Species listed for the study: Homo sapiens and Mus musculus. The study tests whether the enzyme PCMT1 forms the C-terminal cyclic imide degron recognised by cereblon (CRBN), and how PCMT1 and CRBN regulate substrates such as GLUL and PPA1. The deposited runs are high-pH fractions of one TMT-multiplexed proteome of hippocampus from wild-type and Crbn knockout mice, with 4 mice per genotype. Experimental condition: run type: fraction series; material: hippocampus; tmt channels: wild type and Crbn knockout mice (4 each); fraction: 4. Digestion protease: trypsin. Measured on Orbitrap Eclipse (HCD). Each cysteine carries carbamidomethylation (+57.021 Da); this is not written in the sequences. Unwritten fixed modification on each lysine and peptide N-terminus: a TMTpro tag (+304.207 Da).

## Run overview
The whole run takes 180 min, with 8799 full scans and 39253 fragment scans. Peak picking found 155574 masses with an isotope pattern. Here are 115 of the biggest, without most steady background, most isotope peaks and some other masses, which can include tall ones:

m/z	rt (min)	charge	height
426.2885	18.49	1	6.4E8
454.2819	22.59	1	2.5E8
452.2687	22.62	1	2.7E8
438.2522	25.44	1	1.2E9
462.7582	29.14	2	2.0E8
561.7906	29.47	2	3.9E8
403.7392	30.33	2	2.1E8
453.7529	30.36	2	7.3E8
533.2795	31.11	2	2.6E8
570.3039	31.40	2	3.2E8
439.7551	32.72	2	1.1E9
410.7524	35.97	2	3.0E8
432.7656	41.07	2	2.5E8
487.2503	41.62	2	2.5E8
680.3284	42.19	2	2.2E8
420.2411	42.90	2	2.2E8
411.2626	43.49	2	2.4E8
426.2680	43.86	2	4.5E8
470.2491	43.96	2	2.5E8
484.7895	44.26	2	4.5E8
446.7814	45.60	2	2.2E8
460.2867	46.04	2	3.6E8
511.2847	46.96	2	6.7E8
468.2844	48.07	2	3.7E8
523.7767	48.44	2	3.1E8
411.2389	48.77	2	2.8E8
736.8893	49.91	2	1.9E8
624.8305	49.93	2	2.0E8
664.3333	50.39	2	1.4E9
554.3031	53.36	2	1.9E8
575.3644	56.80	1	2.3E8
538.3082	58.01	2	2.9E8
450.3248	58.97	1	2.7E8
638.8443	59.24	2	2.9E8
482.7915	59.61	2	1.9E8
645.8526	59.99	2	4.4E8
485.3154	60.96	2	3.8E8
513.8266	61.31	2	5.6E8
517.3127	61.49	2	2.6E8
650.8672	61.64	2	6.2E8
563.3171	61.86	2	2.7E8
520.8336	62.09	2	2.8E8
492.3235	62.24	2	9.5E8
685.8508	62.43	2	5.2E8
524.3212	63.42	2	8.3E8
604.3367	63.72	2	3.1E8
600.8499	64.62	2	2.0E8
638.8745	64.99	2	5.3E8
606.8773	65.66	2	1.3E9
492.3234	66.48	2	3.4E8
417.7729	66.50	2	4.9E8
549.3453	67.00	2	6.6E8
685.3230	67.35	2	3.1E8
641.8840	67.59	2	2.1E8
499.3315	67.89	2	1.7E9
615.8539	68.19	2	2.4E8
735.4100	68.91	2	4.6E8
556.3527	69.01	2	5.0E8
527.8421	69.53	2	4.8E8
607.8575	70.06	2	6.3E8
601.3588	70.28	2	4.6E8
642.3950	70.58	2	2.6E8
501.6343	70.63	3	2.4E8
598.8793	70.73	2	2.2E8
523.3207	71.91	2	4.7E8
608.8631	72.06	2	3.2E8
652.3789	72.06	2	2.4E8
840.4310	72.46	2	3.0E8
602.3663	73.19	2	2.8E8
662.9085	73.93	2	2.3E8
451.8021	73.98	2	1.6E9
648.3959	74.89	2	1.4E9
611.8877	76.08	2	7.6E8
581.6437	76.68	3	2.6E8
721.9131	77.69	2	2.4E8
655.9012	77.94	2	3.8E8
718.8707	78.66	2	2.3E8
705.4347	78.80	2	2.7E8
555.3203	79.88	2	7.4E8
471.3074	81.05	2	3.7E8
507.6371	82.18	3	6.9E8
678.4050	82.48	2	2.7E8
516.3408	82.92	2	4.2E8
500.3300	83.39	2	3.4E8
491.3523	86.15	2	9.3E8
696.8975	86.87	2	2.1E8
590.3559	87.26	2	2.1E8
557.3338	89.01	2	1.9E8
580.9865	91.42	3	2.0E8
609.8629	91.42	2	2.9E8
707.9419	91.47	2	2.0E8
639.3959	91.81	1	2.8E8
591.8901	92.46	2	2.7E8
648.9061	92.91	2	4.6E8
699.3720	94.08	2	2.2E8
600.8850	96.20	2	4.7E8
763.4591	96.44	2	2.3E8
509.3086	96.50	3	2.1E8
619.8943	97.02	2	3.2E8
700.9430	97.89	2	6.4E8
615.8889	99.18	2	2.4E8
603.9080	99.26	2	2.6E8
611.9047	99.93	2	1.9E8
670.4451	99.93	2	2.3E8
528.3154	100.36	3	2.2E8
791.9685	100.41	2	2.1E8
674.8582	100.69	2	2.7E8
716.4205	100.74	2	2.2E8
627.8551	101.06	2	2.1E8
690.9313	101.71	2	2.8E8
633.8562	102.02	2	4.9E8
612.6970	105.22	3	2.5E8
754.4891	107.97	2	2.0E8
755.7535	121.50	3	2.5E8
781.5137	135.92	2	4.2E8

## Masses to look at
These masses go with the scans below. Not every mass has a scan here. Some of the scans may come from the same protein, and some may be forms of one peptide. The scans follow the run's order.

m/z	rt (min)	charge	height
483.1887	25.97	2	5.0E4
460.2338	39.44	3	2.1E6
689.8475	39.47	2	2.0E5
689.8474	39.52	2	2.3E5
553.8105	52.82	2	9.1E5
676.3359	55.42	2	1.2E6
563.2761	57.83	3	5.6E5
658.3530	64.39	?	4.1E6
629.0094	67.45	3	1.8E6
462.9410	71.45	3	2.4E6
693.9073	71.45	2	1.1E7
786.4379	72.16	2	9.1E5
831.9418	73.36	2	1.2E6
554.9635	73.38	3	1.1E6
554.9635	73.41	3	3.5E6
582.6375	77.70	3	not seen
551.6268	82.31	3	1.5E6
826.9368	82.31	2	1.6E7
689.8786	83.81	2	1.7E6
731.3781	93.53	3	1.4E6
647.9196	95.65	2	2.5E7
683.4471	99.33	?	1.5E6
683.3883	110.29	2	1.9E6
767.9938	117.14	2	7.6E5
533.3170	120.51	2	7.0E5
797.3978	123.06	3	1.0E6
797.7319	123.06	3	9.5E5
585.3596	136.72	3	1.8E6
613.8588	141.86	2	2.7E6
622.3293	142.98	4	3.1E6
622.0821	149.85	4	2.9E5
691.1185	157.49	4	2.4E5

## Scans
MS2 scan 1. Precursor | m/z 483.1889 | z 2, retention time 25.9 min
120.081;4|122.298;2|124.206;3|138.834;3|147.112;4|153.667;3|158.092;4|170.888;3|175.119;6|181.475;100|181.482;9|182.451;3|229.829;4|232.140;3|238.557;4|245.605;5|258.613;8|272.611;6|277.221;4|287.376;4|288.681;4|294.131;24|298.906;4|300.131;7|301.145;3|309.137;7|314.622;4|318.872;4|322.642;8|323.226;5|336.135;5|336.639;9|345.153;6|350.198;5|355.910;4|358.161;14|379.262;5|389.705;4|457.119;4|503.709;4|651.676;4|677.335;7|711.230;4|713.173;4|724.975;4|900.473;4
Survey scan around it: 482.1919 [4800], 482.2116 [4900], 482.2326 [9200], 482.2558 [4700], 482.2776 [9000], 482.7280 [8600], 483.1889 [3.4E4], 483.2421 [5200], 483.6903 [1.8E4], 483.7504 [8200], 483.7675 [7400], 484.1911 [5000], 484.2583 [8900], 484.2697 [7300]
Proposed peptides: unknown

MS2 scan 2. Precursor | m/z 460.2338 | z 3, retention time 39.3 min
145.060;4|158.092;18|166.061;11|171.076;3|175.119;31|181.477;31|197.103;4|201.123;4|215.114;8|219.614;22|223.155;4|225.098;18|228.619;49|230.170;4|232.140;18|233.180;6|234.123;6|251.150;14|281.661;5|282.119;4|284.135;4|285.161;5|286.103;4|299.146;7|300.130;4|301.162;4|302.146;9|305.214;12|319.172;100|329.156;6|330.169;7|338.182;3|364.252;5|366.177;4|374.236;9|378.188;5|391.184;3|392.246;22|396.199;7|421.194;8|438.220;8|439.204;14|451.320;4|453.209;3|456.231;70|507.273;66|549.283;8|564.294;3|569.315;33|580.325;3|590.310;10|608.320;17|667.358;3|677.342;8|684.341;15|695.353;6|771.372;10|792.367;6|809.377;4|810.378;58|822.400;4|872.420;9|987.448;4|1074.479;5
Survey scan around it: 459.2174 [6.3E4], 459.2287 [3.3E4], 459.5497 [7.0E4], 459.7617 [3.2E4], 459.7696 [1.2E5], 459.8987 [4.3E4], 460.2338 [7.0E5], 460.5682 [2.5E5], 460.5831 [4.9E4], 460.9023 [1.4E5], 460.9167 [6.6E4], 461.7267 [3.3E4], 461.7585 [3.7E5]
Proposed peptides: {"SDTSDIHSGR": "confident, 99%"}
From: NEDD4-like E3 ubiquitin-protein ligase WWP1 (Wwp1, Q8BZZ3)
Peak assignments: 319.172 y3 | 456.231 y4 | 507.273 b2 | 810.378 b5 | 228.619 y4²⁺ | 569.315 y5 | 175.119 y1 | 219.614 y4-H2O²⁺ | 392.246 b1 | 232.140 y2 | 158.092 y1-NH3 | 225.098 internal HS | 608.320 b3 | 684.341 y6 | 251.150 internal IH | 439.204 y4-NH3 | 305.214 tag ion | 590.310 b3-H2O | 771.372 y7 | 302.146 y3-NH3 | 872.420 y8 | 677.342 b4-H2O | 438.220 y4-H2O | 215.114 y2-NH3 | 695.353 b4 | 792.367 b5-H2O | 364.252 a1 | 285.161 y5²⁺ | 987.448 y9 | 301.162 y3-H2O | 223.155 internal IH-CO | 197.103 internal HS-CO | 282.119 internal HSG | 366.177 internal DIH | 145.060 internal SG | 338.182 internal IHS | 667.358 a4 | 580.325 a3 | 453.209 internal SDIH

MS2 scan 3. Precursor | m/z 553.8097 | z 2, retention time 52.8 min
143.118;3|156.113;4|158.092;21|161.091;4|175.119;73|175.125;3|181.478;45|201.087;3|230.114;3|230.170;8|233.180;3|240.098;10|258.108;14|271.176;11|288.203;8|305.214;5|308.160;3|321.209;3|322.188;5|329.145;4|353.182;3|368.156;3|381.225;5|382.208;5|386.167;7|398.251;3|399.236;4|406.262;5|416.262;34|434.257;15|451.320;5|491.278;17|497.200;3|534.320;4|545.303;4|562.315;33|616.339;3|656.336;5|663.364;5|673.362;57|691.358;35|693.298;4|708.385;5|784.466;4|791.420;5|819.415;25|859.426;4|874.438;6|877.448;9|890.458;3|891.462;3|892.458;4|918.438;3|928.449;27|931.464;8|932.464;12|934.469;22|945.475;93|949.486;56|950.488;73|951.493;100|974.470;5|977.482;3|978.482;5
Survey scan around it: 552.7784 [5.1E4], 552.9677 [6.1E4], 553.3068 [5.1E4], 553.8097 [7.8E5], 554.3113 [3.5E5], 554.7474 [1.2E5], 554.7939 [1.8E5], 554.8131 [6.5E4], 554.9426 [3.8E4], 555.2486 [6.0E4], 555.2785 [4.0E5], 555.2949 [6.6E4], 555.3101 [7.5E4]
Proposed peptides: {"EGAEQLR": "confident, 99%"}
From: NEDD4-binding protein 3 (N4bp3, Q8C7U1)
Peak assignments: 175.119 y1 | 673.362 y6 | 691.358 b4 | 416.262 y3 | 562.315 b3 | 819.415 b5 | 158.092 y1-NH3 | 491.278 b2 | 434.257 b1 | 258.108 internal GAE | 271.176 y2-NH3 | 240.098 internal GAE-H2O | 288.203 y2 | 386.167 internal GAEQ | 406.262 a1 | 663.364 a4 | 791.420 a5 | 656.336 y6-NH3 | 305.214 tag ion | 534.320 a3 | 329.145 internal AEQ | 545.303 y4 | 399.236 y3-NH3 | 398.251 y3-H2O | 616.339 y5

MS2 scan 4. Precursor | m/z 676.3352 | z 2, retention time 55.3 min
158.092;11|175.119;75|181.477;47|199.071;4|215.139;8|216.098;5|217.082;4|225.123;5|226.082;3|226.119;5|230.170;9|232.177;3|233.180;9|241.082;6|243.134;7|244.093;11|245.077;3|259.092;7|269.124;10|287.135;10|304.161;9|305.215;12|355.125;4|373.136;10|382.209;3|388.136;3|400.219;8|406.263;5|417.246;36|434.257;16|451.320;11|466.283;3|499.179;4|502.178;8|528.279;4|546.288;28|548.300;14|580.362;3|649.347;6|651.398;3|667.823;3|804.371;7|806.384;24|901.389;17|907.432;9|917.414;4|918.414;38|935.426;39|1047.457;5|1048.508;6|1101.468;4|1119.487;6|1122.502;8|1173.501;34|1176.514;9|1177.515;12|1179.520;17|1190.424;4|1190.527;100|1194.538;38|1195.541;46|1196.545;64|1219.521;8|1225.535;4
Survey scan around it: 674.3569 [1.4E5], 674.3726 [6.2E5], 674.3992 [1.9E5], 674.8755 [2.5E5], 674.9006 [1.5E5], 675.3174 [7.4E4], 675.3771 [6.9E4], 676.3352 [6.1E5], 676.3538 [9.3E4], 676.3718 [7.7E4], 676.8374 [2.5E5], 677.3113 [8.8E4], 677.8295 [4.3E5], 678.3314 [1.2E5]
Proposed peptides: {"ENEEELER": "confident, 99%"}
From: Phosphatidylinositol 4-kinase alpha (Pi4ka, E9Q3L2)
Peak assignments: 175.119 y1 | 935.426 b5 | 918.414 y7 | 417.246 y3 | 546.288 y4 | 806.384 b4 | 901.389 y7-NH3 | 434.257 b1 | 548.300 b2 | 305.215 tag ion | 158.092 y1-NH3 | 287.135 y2-NH3 | 373.136 internal NEE | 304.161 y2 | 907.432 a5 | 400.219 y3-NH3 | 502.178 internal NEEE | 804.371 y6 | 649.347 a3 | 1048.508 b6 | 406.263 a1 | 355.125 internal NEE-H2O | 528.279 y4-H2O | 917.414 b5-H2O | 388.136 internal EEE | 667.823 parent-NH3²⁺

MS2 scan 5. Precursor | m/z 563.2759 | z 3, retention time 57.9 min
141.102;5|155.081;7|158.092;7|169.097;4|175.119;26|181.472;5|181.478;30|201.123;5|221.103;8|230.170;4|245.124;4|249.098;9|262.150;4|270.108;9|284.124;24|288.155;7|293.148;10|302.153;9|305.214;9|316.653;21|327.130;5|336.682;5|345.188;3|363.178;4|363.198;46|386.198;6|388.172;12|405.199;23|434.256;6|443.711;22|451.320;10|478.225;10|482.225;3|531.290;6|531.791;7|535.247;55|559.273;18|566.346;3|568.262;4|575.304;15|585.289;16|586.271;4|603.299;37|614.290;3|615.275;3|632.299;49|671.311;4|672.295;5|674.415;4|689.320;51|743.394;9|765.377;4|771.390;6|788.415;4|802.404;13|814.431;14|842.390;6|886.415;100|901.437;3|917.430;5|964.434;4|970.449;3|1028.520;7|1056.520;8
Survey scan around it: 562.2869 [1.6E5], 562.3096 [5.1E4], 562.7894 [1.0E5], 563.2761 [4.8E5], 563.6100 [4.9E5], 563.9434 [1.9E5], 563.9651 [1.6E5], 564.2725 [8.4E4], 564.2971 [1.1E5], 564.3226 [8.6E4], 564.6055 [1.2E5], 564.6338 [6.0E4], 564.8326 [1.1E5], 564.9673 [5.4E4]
Proposed peptides: not identified

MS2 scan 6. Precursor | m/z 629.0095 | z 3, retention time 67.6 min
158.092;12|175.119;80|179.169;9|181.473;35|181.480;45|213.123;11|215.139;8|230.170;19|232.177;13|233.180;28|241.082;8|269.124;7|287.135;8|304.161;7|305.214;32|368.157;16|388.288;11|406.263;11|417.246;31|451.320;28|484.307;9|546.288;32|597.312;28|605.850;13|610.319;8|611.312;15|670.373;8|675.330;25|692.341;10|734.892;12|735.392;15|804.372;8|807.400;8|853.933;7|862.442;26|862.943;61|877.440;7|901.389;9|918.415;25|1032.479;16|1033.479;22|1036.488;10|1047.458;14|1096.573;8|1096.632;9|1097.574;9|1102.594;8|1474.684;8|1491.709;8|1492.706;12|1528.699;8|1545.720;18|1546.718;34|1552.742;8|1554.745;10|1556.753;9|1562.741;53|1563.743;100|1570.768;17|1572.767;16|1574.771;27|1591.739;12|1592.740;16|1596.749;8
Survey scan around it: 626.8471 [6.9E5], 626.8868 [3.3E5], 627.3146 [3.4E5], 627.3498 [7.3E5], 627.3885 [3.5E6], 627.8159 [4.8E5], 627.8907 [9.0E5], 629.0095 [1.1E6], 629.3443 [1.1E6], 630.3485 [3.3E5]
Compared with scan 4, this peptide measures about 533.35 Da heavier. The peaks in common include scan 4's y1, y2, y3, y4, y6 and y7.
Proposed peptides: {"TKENEEELER": "confident, 99%"}
From: Phosphatidylinositol 4-kinase alpha (Pi4ka, E9Q3L2)
Peak assignments: 175.119 y1 | 546.288 y4 | 305.214 tag ion | 417.246 y3 | 918.415 y7 | 675.330 y5 | 735.392 b7²⁺ 13C | 1047.458 y8 | 605.850 b5²⁺ | 158.092 y1-NH3 | 734.892 b7²⁺ | 406.263 b1 | 484.307 b3²⁺ | 901.389 y7-NH3 | 670.373 b6²⁺ | 804.372 y6 | 287.135 y2-NH3 | 304.161 y2

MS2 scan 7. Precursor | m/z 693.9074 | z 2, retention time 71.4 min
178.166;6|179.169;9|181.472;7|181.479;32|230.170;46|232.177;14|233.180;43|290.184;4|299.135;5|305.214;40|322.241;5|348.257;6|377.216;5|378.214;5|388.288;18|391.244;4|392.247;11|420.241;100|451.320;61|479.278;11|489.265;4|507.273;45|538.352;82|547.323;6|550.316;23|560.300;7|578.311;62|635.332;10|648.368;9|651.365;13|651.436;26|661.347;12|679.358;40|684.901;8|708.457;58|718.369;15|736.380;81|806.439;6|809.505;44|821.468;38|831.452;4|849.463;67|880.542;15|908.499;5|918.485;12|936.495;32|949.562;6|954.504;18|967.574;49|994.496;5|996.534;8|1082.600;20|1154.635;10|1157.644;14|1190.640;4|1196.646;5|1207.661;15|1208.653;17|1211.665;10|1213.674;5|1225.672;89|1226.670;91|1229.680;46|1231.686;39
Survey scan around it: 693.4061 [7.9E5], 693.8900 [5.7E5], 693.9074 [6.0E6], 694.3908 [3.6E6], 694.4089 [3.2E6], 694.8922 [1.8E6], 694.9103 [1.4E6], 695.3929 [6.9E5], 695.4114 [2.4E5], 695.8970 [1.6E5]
Proposed peptides: {"DSATGLSK": "confident, 99%"}
From: Splicing factor U2AF 65 kDa subunit (U2af2, P26369)
Peak assignments: 420.241 b1 | 538.352 y2 | 736.380 b5 | 849.463 b6 | 578.311 b3 | 451.320 y1 | 708.457 y4 | 967.574 y7 | 507.273 b2 | 809.505 y5 | 679.358 b4 | 305.214 tag ion | 821.468 a6 | 936.495 b7 | 651.436 y3 | 550.316 a3 | 718.369 b5-H2O | 880.542 y6 | 651.365 a4 | 918.485 b7-H2O | 661.347 b4-H2O | 479.278 a2 | 392.247 a1 | 684.901 parent-H2O²⁺ | 560.300 b3-H2O | 949.562 y7-H2O | 908.499 a7 | 831.452 b6-H2O | 489.265 b2-H2O

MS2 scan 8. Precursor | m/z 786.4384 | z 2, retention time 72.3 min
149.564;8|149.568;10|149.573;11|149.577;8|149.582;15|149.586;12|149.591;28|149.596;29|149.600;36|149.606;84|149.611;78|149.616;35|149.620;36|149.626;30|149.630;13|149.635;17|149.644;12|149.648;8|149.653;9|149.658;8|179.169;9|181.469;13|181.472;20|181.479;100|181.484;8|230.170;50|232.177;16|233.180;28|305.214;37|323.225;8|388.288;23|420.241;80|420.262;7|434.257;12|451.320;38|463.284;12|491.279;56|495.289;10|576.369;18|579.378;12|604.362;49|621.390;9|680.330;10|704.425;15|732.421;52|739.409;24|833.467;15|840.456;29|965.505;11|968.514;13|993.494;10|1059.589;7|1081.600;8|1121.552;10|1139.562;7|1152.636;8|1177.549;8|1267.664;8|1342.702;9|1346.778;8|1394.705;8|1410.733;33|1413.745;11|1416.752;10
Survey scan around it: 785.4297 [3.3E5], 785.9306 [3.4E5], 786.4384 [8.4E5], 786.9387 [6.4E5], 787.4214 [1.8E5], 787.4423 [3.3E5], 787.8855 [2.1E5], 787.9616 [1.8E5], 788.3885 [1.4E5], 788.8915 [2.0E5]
Proposed peptides: {"DALQTCQK": "confident, 99%"}
From: Tetratricopeptide repeat protein 39B (Ttc39b, Q8BYY4)
Peak assignments: 420.241 b1 | 491.279 b2 | 732.421 b4 | 604.362 b3 | 451.320 y1 | 305.214 tag ion | 840.456 y4 | 739.409 y3 | 576.369 a3 | 833.467 b5 | 704.425 a4 | 968.514 y5 | 579.378 y2 | 463.284 a2 | 965.505 a6 | 1121.552 b7 | 993.494 b6 | 1152.636 y7 | 1081.600 y6

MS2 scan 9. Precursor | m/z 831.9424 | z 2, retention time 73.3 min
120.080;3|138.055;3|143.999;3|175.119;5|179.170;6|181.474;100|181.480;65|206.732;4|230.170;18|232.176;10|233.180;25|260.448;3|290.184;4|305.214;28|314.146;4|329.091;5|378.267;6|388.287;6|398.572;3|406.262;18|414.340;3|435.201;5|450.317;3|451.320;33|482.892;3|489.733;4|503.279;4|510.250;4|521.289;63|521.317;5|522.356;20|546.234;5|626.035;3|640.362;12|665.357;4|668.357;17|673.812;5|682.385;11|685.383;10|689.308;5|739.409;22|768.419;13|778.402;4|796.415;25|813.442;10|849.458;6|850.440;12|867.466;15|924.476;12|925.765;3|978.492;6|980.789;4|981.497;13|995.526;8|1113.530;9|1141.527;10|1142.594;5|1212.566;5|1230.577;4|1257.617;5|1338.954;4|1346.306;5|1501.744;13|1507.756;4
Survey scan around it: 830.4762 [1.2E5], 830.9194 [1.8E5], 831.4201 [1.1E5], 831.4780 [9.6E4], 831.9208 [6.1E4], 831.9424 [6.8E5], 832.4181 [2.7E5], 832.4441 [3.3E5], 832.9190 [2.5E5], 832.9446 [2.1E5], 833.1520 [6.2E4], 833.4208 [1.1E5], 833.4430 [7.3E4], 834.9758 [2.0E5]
Proposed peptides: {"TDFQQGCAK": "confident, 99%"}
From: Persulfide dioxygenase ETHE1, mitochondrial (Ethe1, Q9DCM0)
Peak assignments: 521.289 b2 | 451.320 y1 | 305.214 tag ion | 796.415 b4 | 739.409 y4 | 522.356 y2 | 406.262 b1 | 668.357 b3 | 867.466 y5 | 768.419 a4 | 981.497 b6 | 850.440 y5-NH3 | 924.476 b5 | 640.362 a3 | 682.385 y3 | 1141.527 b7 | 1113.530 a7 | 995.526 y6 | 378.267 a1 | 978.492 y6-NH3 | 1142.594 y7 | 1257.617 y8 | 1212.566 b8 | 778.402 b4-H2O | 665.357 y3-NH3 | 503.279 b2-H2O | 314.146 internal QQG | 120.080 imm F

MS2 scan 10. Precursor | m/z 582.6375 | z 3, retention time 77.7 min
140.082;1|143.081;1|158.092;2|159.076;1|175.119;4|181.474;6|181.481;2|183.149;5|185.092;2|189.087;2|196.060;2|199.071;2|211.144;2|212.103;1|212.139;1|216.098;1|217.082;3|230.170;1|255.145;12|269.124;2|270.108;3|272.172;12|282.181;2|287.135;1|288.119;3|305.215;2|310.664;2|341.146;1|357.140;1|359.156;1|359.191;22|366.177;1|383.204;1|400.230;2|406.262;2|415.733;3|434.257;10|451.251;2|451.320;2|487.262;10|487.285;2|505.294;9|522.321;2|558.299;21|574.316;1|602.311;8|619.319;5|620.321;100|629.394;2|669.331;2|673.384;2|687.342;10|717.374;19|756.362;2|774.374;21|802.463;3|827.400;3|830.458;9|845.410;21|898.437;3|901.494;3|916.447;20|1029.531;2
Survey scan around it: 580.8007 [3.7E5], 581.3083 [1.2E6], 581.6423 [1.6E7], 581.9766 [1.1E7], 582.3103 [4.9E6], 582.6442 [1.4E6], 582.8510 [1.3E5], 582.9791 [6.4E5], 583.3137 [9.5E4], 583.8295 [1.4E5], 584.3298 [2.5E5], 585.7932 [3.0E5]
Proposed peptides: {"EADPLAASEASQPR": "confident, 99%"}
From: Phosphatidylinositol 4-kinase alpha (Pi4ka, E9Q3L2)
Peak assignments: 620.321 b3 | 558.299 y5 | 774.374 y7 | 845.410 y8 | 916.447 y9 | 717.374 b4 | 255.145 y2-NH3 | 272.172 y2 | 687.342 y6 | 487.262 y4 | 434.257 b1 | 505.294 b2 | 830.458 b5 | 602.311 b3-H2O | 183.149 internal PL-CO | 175.119 y1 | 217.082 internal SE | 898.437 y9-H2O | 827.400 y8-H2O | 901.494 b6 | 288.119 internal ASE | 270.108 internal ASE-H2O | 802.463 a5 | 211.144 internal PL | 305.215 tag ion | 400.230 y3 | 1029.531 y10 | 669.331 y6-H2O | 189.087 internal SE-CO | 756.362 y7-H2O | 406.262 a1 | 158.092 y1-NH3 | 269.124 internal ASQ-H2O | 282.181 internal PLA | 487.285 b2-H2O | 199.071 internal SE-H2O | 159.076 internal AS | 216.098 internal SQ | 287.135 internal ASQ | 383.204 y3-NH3 | 359.156 internal AASE | 143.081 internal AA

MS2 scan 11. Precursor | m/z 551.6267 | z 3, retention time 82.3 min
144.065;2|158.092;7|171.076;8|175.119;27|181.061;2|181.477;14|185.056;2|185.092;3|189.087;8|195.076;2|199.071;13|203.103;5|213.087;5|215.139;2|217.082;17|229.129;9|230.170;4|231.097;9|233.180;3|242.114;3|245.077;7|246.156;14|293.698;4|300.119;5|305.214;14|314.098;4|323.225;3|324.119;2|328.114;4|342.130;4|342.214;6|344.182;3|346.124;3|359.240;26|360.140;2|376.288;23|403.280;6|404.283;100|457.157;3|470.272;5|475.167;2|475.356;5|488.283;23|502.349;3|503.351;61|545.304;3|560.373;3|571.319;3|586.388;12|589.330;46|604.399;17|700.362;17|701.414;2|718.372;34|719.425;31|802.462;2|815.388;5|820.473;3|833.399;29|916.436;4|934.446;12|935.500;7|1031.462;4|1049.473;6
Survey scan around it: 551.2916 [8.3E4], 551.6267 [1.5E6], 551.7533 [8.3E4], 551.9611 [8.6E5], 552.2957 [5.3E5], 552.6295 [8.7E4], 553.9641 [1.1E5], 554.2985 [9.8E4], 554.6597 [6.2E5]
Proposed peptides: {"VVTDTDETELAR": "confident, 99%"}
From: Eukaryotic translation initiation factor 2 subunit 1 (Eif2s1, Q6ZWX6)
Peak assignments: 404.283 b1 | 503.351 b2 | 589.330 y5 | 718.372 y6 | 719.425 b4 | 833.399 y7 | 175.119 y1 | 359.240 y3 | 376.288 a1 | 488.283 y4 | 217.082 internal TD | 604.399 b3 | 700.362 y6-H2O | 246.156 y2 | 305.214 tag ion | 199.071 internal TD-H2O | 586.388 b3-H2O | 934.446 y8 | 231.097 internal ET | 229.129 y2-NH3 | 189.087 internal TD-CO | 935.500 b6 | 158.092 y1-NH3 | 245.077 internal DE | 342.214 y3-NH3 | 1049.473 y9 | 470.272 y4-H2O | 213.087 internal ET-H2O | 815.388 y7-H2O | 203.103 internal ET-CO | 475.356 a2 | 1031.462 y9-H2O | 328.114 internal TDE-H2O | 342.130 internal ETE-H2O | 916.436 y8-H2O | 344.182 internal TEL | 346.124 internal TDE | 820.473 b5 | 571.319 y5-H2O | 802.462 b5-H2O | 360.140 internal ETE | 701.414 b4-H2O | 475.167 internal DETE

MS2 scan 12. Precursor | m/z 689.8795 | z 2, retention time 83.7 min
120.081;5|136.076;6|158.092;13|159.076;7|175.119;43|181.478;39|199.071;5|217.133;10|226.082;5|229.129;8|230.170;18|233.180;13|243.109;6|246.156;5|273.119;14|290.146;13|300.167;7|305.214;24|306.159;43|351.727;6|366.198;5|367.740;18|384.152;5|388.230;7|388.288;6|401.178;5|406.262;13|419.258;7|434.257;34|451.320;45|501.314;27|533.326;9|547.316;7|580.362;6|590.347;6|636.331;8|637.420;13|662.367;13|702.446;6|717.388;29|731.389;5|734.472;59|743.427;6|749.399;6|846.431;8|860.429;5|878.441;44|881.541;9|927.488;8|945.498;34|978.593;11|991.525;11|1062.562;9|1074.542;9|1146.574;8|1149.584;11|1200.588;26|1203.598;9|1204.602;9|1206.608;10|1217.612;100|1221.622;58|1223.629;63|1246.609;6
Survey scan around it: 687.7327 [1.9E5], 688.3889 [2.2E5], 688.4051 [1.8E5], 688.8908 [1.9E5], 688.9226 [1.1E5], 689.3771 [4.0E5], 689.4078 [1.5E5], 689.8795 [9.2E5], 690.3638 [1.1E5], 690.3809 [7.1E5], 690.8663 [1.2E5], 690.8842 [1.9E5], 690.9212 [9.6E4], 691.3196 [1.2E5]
Proposed peptides: {"EVESELAAAR": "confident, 99%"}
From: Protein FAM184A (FAM184A, Q8NB25, Homo sapiens)
Peak assignments: 878.441 b5 | 175.119 y1 | 945.498 y9 | 434.257 b1 | 717.388 y7 | 501.314 y5 | 305.214 tag ion | 158.092 y1-NH3 | 406.262 a1 | 662.367 b3 | 991.525 b6 | 533.326 b2 | 1062.562 b7 | 846.431 y8 | 927.488 y9-H2O | 229.129 y2-NH3 | 388.230 y4 | 300.167 y3-NH3 | 749.399 b4 | 731.389 b4-H2O | 860.429 b5-H2O | 246.156 y2

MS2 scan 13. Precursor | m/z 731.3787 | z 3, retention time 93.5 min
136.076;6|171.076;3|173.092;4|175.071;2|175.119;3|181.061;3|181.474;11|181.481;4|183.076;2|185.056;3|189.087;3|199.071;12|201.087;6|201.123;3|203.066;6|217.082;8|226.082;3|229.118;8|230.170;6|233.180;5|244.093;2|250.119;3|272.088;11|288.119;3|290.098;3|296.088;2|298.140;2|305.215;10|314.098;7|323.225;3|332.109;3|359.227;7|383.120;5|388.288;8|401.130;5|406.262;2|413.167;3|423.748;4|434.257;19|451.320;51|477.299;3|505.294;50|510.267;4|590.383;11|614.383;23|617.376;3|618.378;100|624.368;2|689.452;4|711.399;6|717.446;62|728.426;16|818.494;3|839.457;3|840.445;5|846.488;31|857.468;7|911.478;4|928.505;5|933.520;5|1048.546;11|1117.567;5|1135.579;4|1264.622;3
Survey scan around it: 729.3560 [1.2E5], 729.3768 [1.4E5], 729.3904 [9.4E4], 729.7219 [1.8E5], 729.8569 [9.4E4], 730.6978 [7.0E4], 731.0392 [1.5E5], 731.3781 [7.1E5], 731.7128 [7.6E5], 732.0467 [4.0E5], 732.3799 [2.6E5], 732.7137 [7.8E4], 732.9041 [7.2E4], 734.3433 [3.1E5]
Proposed peptides: {"EAIVESDSEAENYK": "confident, 99%"}
From: Intermembrane lipid transfer protein VPS13A (Vps13a, Q5H8C4)
Peak assignments: 618.378 b3 | 717.446 b4 | 451.320 y1 | 505.294 b2 | 846.488 b5 | 614.383 y2 | 434.257 b1 | 728.426 y3 | 199.071 internal ES-H2O | 590.383 a3 | 1048.546 b7 | 272.088 internal SDS-H2O | 305.215 tag ion | 217.082 internal ES | 229.118 internal VE | 857.468 y4 | 314.098 internal ESD-H2O | 711.399 y3-NH3 | 201.087 internal EA | 203.066 internal SD | 136.076 imm Y | 840.445 y4-NH3 | 1117.567 b8-H2O | 928.505 y5 | 933.520 b6 | 173.092 internal EA-CO | 1135.579 b8 | 911.478 y5-NH3 | 689.452 a4 | 332.109 internal ESD | 477.299 a2 | 185.056 internal SD-H2O | 290.098 internal SDS | 839.457 y4-H2O | 818.494 a5 | 189.087 internal ES-CO | 226.082 internal EN-H2O | 201.123 internal VE-CO | 1264.622 b9 | 288.119 internal SEA | 406.262 a1 | 175.071 internal SD-CO | 183.076 internal EA-H2O | 244.093 internal EN

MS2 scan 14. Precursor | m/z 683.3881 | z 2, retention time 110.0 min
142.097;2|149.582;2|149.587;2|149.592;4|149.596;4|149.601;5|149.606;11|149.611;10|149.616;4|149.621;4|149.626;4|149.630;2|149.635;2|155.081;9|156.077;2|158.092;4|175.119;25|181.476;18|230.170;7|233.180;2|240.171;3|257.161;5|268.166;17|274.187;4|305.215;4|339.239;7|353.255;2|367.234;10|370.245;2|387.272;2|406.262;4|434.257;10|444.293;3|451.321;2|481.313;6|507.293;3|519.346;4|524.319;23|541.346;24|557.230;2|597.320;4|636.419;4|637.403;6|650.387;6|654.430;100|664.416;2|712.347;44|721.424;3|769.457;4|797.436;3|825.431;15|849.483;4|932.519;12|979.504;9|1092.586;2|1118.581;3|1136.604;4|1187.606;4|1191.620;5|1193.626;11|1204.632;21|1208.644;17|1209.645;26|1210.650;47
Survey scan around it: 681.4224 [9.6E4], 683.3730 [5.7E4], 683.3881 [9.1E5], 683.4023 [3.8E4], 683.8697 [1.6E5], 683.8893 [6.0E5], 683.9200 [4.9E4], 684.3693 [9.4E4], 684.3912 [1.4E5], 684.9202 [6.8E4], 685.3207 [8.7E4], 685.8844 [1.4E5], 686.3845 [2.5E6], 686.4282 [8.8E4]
Proposed peptides: {"EYDIPGLVR": "confident, 99%"}
From: Tyrosine-protein phosphatase non-receptor type 5 (Ptpn5, P54830)
Peak assignments: 654.430 y6 | 712.347 b3 | 175.119 y1 | 541.346 y5 | 524.319 y5-NH3 | 268.166 internal IPG | 825.431 b4 | 932.519 y8 | 434.257 b1 | 367.234 internal PGLV | 979.504 b6 | 155.081 internal PG | 637.403 y6-NH3 | 257.161 y2-NH3 | 406.262 a1 | 305.215 tag ion | 158.092 y1-NH3 | 769.457 y7 | 597.320 b2 | 274.187 y2 | 797.436 a4 | 444.293 y4 | 387.272 y3 | 370.245 y3-NH3 | 1092.586 b7

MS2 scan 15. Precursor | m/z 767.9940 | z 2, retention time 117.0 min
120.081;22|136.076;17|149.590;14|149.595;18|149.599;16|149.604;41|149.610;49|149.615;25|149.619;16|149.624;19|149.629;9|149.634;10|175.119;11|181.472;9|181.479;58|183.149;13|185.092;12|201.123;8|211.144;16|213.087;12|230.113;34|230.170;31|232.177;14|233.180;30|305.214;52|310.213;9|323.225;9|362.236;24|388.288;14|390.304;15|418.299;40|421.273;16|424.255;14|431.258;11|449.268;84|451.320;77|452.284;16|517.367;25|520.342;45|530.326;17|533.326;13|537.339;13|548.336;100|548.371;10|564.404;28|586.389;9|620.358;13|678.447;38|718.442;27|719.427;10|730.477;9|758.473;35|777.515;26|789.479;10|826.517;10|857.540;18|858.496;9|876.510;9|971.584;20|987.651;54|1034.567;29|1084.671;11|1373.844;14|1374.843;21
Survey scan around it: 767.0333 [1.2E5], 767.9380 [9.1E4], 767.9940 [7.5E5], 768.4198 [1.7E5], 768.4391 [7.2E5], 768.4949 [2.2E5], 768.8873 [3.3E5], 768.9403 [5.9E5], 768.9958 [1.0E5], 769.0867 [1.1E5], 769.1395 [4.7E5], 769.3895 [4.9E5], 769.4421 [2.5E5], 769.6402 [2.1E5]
Proposed peptides: {"GSVPIVNLK": "confident, 99%"}
From: Collagen alpha-1(XVIII) chain (Col18a1, P39061)
Peak assignments: 548.336 b3 | 449.268 b2 | 451.320 y1 | 987.651 y6 | 305.214 tag ion | 520.342 a3 | 678.447 y3 | 758.473 b5 | 564.404 y2 | 777.515 y4 | 362.236 b1 | 971.584 b7 | 857.540 b6 | 530.326 b3-H2O | 211.144 internal PI | 421.273 a2 | 424.255 internal PIVN | 183.149 internal PI-CO | 537.339 internal PIVNL | 1084.671 b8 | 431.258 b2-H2O | 730.477 a5 | 310.213 internal VPI

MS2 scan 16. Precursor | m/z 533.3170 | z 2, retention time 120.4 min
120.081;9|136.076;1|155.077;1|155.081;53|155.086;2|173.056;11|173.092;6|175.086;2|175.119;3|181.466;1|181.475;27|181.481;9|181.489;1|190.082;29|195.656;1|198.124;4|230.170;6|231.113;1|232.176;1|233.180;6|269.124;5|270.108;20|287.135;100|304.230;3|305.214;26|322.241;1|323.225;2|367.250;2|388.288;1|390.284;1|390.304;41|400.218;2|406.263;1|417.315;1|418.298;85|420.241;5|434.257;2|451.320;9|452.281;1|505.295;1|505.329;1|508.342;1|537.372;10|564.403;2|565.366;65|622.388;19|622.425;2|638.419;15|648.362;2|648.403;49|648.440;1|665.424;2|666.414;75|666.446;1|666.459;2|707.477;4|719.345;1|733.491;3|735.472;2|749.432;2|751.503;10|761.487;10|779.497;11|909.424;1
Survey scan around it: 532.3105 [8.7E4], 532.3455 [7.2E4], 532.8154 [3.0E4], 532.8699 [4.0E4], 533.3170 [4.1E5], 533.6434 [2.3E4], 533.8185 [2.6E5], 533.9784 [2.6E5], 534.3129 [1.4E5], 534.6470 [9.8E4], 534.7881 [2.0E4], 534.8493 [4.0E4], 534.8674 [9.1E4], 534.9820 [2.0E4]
Proposed peptides: {"IFTLPGN": "fairly confident, 95%"}
From: Persulfide dioxygenase ETHE1, mitochondrial (Ethe1, Q9DCM0)
Peak assignments: 287.135 y3 | 418.298 b1 | 666.414 b3 | 565.366 b2 | 155.081 internal PG | 648.403 b3-H2O | 390.304 a1 | 190.082 y2 | 305.214 tag ion | 270.108 y3-NH3 | 638.419 a3 | 173.056 y2-NH3 | 779.497 b4 | 751.503 a4 | 537.372 a2 | 761.487 b4-H2O | 120.081 imm F | 269.124 y3-H2O | 400.218 y4

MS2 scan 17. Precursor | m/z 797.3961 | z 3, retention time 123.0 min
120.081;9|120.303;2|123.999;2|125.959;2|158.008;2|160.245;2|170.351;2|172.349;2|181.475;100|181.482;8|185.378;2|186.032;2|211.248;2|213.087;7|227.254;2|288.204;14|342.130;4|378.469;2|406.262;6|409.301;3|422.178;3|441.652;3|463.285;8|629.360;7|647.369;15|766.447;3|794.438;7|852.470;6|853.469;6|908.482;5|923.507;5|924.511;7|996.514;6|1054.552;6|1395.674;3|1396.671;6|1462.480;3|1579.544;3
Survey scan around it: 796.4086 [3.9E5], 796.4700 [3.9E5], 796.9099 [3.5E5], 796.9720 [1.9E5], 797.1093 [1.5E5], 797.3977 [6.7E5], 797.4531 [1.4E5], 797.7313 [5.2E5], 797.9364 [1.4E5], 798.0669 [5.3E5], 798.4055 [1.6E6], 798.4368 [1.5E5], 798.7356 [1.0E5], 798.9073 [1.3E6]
Proposed peptides: {"TGPSFNSPDEMAAQLHDLR": "confident, 99%"}
From: RING finger protein 112 (Rnf112, Q96DY5)
Peak assignments: 647.369 b4 | 288.204 y2 | 120.081 imm F | 463.285 b2 | 629.360 b4-H2O | 794.438 b5 | 1054.552 y9 | 406.262 b1 | 852.470 y7 | 923.507 y8 | 908.482 b6 | 342.130 internal PDE | 1395.674 y12 | 766.447 a5

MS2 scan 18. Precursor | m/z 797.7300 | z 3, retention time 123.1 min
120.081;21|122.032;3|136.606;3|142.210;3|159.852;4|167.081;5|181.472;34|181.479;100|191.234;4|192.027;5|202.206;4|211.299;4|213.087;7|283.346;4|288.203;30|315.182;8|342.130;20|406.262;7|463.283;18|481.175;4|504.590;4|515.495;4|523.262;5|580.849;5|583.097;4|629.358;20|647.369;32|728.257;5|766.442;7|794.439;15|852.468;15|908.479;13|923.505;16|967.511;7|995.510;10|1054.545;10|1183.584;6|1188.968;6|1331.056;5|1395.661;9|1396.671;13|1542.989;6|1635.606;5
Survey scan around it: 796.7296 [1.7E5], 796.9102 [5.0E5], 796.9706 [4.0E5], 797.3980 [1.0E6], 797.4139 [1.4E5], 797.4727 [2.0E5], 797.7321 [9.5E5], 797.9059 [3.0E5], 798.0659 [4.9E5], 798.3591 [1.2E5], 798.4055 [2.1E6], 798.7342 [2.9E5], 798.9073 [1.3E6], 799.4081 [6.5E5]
Proposed peptides: {"TGPSFNSPDEMAAQLHDLR as its M+1 isotope": "confident, 99%"}
From: RING finger protein 112 (Rnf112, Q96DY5)
Peak assignments: 647.369 b4 | 288.203 y2 | 120.081 imm F | 342.130 internal PDE | 629.358 b4-H2O | 463.283 b2 | 923.505 y8 | 852.468 y7 | 794.439 b5 | 1396.671 y12 13C | 908.479 b6 | 995.510 b7 | 1054.545 y9 | 1395.661 y12 | 967.511 a7 | 213.087 internal PD | 766.442 a5 | 406.262 b1 | 1183.584 y10 | 523.262 y4-NH3

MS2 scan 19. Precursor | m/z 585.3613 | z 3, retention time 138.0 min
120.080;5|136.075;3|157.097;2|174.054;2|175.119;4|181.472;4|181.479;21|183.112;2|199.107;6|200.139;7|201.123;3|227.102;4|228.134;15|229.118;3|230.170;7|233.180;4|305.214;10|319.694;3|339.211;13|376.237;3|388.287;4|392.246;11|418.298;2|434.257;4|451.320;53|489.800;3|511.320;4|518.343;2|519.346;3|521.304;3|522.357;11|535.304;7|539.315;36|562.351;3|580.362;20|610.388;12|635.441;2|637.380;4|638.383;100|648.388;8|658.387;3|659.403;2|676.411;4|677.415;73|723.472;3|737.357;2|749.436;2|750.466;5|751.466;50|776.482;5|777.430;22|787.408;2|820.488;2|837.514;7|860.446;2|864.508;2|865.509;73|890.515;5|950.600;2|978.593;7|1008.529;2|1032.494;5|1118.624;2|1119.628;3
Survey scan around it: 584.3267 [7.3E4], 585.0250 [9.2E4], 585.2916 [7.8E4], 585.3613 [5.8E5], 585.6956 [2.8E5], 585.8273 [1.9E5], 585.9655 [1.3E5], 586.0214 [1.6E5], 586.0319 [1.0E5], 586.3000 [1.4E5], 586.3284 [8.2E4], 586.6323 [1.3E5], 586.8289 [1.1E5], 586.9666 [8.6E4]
Proposed peptides: {"SFVINIVPEK": "confident, 99%"}
From: Intermembrane lipid transfer protein VPS13A (Vps13a, Q5H8C4)
Peak assignments: 638.383 b3 | 865.509 b5 | 677.415 y3 | 451.320 y1 | 751.466 b4 | 539.315 b2 | 580.362 y2 | 228.134 internal IN | 339.211 y3²⁺ | 610.388 a3 | 392.246 b1 | 305.214 tag ion | 837.514 a5 | 978.593 b6 | 200.139 internal IN-CO | 199.107 internal PE-CO | 120.080 imm F | 776.482 y4 | 511.320 a2 | 227.102 internal PE | 562.351 y2-H2O | 521.304 b2-H2O | 723.472 a4 | 659.403 y3-H2O | 950.600 a6

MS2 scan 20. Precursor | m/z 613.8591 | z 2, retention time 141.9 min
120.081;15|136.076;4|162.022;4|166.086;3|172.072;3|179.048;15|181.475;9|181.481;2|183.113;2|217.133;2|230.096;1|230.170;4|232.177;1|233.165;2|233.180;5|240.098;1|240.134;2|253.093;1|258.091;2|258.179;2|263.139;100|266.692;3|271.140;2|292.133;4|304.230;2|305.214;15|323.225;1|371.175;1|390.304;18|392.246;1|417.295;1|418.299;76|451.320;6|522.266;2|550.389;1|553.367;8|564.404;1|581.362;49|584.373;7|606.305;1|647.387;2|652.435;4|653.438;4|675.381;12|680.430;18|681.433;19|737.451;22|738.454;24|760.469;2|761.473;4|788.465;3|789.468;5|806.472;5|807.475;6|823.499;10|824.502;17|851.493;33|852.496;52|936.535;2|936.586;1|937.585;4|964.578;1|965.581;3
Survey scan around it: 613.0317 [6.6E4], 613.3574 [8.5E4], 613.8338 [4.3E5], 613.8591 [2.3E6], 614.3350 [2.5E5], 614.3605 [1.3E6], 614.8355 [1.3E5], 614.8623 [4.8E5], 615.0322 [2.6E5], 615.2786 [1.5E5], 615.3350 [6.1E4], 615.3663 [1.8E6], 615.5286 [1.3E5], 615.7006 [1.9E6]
Proposed peptides: {"LYVGNIPF": "confident, 99%"}
From: Splicing factor U2AF 65 kDa subunit (U2af2, P26369)
Peak assignments: 263.139 y2 | 418.299 b1 | 581.362 b2 | 851.493 b5 | 737.451 b4 | 680.430 b3 | 390.304 a1 | 305.214 tag ion | 120.081 imm F | 823.499 a5 | 553.367 a2 | 136.076 imm Y | 652.435 a3 | 166.086 y1 | 172.072 internal GN | 271.140 internal VGN | 936.586 a6 | 964.578 b6

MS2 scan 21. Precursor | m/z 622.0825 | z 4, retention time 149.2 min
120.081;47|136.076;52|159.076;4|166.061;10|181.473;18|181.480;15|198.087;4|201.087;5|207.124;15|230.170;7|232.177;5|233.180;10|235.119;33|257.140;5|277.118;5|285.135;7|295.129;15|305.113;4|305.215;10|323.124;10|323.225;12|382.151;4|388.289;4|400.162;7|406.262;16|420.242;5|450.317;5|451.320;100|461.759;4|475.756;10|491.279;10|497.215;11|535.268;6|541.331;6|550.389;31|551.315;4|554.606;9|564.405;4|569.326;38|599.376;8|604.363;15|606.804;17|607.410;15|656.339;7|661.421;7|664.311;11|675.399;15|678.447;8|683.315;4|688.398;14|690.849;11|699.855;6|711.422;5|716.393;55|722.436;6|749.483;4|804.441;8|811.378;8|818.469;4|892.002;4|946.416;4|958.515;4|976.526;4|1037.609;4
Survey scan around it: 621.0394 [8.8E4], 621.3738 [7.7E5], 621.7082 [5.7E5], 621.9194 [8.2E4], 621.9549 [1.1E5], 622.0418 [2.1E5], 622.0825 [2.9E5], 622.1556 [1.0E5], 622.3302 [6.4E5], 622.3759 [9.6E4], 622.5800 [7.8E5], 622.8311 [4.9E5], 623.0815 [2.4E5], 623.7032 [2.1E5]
Proposed peptides: {"DALAEATVQAAEM[Oxidation]AADGVK": "confident, 99%"}
From: Intermembrane lipid transfer protein VPS13A (Vps13a, Q5H8C4)
Peak assignments: 451.320 y1 | 550.389 y2 | 604.363 b3 | 607.410 y3 | 675.399 b4 | 491.279 b2 | 305.215 tag ion | 804.441 b5 | 722.436 y4 | 420.242 b1 | 958.515 b7-H2O | 976.526 b7

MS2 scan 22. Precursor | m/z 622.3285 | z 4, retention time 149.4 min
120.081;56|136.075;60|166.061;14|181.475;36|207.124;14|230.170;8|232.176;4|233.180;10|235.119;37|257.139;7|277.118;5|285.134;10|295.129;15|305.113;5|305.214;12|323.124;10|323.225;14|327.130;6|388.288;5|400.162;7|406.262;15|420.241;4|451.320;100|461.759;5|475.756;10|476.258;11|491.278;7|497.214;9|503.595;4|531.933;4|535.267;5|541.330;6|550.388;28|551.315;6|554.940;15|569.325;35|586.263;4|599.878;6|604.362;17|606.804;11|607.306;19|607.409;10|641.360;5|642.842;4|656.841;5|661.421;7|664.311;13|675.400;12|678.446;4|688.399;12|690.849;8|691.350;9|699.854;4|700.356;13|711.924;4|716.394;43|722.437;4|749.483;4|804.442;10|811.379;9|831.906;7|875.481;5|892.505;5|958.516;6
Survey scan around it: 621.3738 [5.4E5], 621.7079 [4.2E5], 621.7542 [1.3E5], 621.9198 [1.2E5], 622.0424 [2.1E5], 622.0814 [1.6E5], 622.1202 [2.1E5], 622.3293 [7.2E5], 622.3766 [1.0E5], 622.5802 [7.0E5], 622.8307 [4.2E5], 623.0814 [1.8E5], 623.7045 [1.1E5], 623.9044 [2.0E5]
Against scan 21, this peptide measures about 0.98 Da heavier. Shared peaks include scan 21's b2, b3, b4, b5, y1, y2, y3 and y4.
Proposed peptides: {"DALAEATVQ[Deamidated]AAEM[Oxidation]AADGVK": "fairly confident, 90%"}
From: Intermembrane lipid transfer protein VPS13A (Vps13a, Q5H8C4)
Peak assignments: 451.320 y1 | 550.388 y2 | 604.362 b3 | 675.400 b4 | 305.214 tag ion | 804.442 b5 | 607.409 y3 | 491.278 b2 | 958.516 b7-H2O | 875.481 b6 | 722.437 y4 | 420.241 b1

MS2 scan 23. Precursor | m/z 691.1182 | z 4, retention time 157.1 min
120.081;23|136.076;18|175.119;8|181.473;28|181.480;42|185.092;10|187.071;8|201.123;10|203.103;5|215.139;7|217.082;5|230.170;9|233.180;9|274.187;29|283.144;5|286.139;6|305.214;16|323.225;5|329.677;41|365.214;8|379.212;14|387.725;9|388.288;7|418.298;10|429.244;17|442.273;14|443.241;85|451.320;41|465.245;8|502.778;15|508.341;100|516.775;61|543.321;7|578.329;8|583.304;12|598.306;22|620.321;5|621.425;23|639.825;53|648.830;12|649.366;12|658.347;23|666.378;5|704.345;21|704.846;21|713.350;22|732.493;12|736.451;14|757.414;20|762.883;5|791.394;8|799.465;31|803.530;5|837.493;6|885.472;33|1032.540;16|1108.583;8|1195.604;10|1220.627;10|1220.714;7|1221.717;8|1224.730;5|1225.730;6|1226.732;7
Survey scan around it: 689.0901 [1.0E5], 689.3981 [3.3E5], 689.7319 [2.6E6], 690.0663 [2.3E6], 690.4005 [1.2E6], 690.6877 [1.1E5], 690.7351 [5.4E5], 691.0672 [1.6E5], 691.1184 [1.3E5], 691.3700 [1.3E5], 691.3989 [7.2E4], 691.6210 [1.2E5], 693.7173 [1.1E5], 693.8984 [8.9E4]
Proposed peptides: {"HTDVQFYTEVGEITTDLGK": "confident, 99%"}
From: FACT complex subunit SPT16 (Supt16h, Q920B9)
Peak assignments: 508.341 y2 | 443.241 b5²⁺ | 516.775 b6²⁺ | 639.825 b8-H2O²⁺ | 329.677 b3²⁺ | 451.320 y1 | 885.472 b5 | 621.425 y3 | 120.081 imm F | 658.347 b3 | 598.306 b7²⁺ | 713.350 b9²⁺ | 704.846 b9-H2O²⁺ 13C | 704.345 b9-H2O²⁺ | 757.414 b4 | 136.076 imm Y | 1032.540 b6 | 305.214 tag ion | 379.212 b4²⁺ | 736.451 y4 | 442.273 b1 | 648.830 b8²⁺ | 1195.604 b7 | 185.092 internal TT-H2O | 187.071 internal GE | 791.394 b11²⁺ | 215.139 internal IT | 543.321 b2 | 286.139 internal EVG | 837.493 y5 | 203.103 internal TT | 762.883 b10²⁺ | 217.082 internal TD

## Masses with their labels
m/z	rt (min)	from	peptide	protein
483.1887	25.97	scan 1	not assigned	-
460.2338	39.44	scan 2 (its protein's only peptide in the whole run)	SDTSDIHSGR	Wwp1 (rests on one peptide)
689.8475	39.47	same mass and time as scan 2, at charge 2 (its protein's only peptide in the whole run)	SDTSDIHSGR	Wwp1 (rests on one peptide)
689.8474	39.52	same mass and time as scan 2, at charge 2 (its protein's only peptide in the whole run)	SDTSDIHSGR	Wwp1 (rests on one peptide)
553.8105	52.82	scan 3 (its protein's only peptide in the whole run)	EGAEQLR	N4bp3 (rests on one peptide)
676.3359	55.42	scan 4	ENEEELER	Pi4ka
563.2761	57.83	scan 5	not assigned	-
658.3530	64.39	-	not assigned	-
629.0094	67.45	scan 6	TKENEEELER	Pi4ka
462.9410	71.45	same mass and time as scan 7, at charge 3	DSATGLSK	U2af2
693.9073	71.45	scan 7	DSATGLSK	U2af2
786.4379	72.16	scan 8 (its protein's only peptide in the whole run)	DALQTCQK	Ttc39b (rests on one peptide)
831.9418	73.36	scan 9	TDFQQGCAK	Ethe1
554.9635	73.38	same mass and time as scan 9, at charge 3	TDFQQGCAK	Ethe1
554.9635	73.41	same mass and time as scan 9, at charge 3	TDFQQGCAK	Ethe1
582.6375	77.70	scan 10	EADPLAASEASQPR	Pi4ka
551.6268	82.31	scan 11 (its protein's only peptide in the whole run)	VVTDTDETELAR	Eif2s1 (rests on one peptide)
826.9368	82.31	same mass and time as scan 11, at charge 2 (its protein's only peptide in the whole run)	VVTDTDETELAR	Eif2s1 (rests on one peptide)
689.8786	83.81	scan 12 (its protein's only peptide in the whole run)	EVESELAAAR	FAM184A (rests on one peptide)
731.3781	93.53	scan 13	EAIVESDSEAENYK	Vps13a
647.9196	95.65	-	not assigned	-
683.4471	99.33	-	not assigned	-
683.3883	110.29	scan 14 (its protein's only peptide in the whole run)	EYDIPGLVR	Ptpn5 (rests on one peptide)
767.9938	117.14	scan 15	GSVPIVNLK	Col18a1
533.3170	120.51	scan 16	IFTLPGN	Ethe1
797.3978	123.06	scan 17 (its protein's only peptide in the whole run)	TGPSFNSPDEMAAQLHDLR	Rnf112 (rests on one peptide)
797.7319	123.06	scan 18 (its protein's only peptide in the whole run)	TGPSFNSPDEMAAQLHDLR as its M+1 isotope	Rnf112 (rests on one peptide)
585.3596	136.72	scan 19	SFVINIVPEK	Vps13a
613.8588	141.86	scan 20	LYVGNIPF	U2af2
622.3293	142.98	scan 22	DALAEATVQ[Deamidated]AAEM[Oxidation]AADGVK	Vps13a
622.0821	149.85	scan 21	DALAEATVQAAEM[Oxidation]AADGVK	Vps13a
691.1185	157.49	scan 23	HTDVQFYTEVGEITTDLGK	Supt16h

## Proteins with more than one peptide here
- Scans 4, 6 and 10: 3 peptides of Phosphatidylinositol 4-kinase alpha (Pi4ka, E9Q3L2). These scans cover residues 960-969 and 1276-1289 of its 2105 residues.
- Scans 7 and 20: 2 peptides of Splicing factor U2AF 65 kDa subunit (U2af2, P26369). These scans cover residues 151-158 and 293-300 of its 475 residues.
- Scans 9 and 16: 2 peptides of Persulfide dioxygenase ETHE1, mitochondrial (Ethe1, Q9DCM0). These scans cover residues 164-172 and 182-188 of its 254 residues.
- Scans 13, 19, 21 and 22: 3 peptides of Intermembrane lipid transfer protein VPS13A (Vps13a, Q5H8C4). These scans cover residues 1176-1194, 1805-1818 and 2069-2078 of its 3166 residues.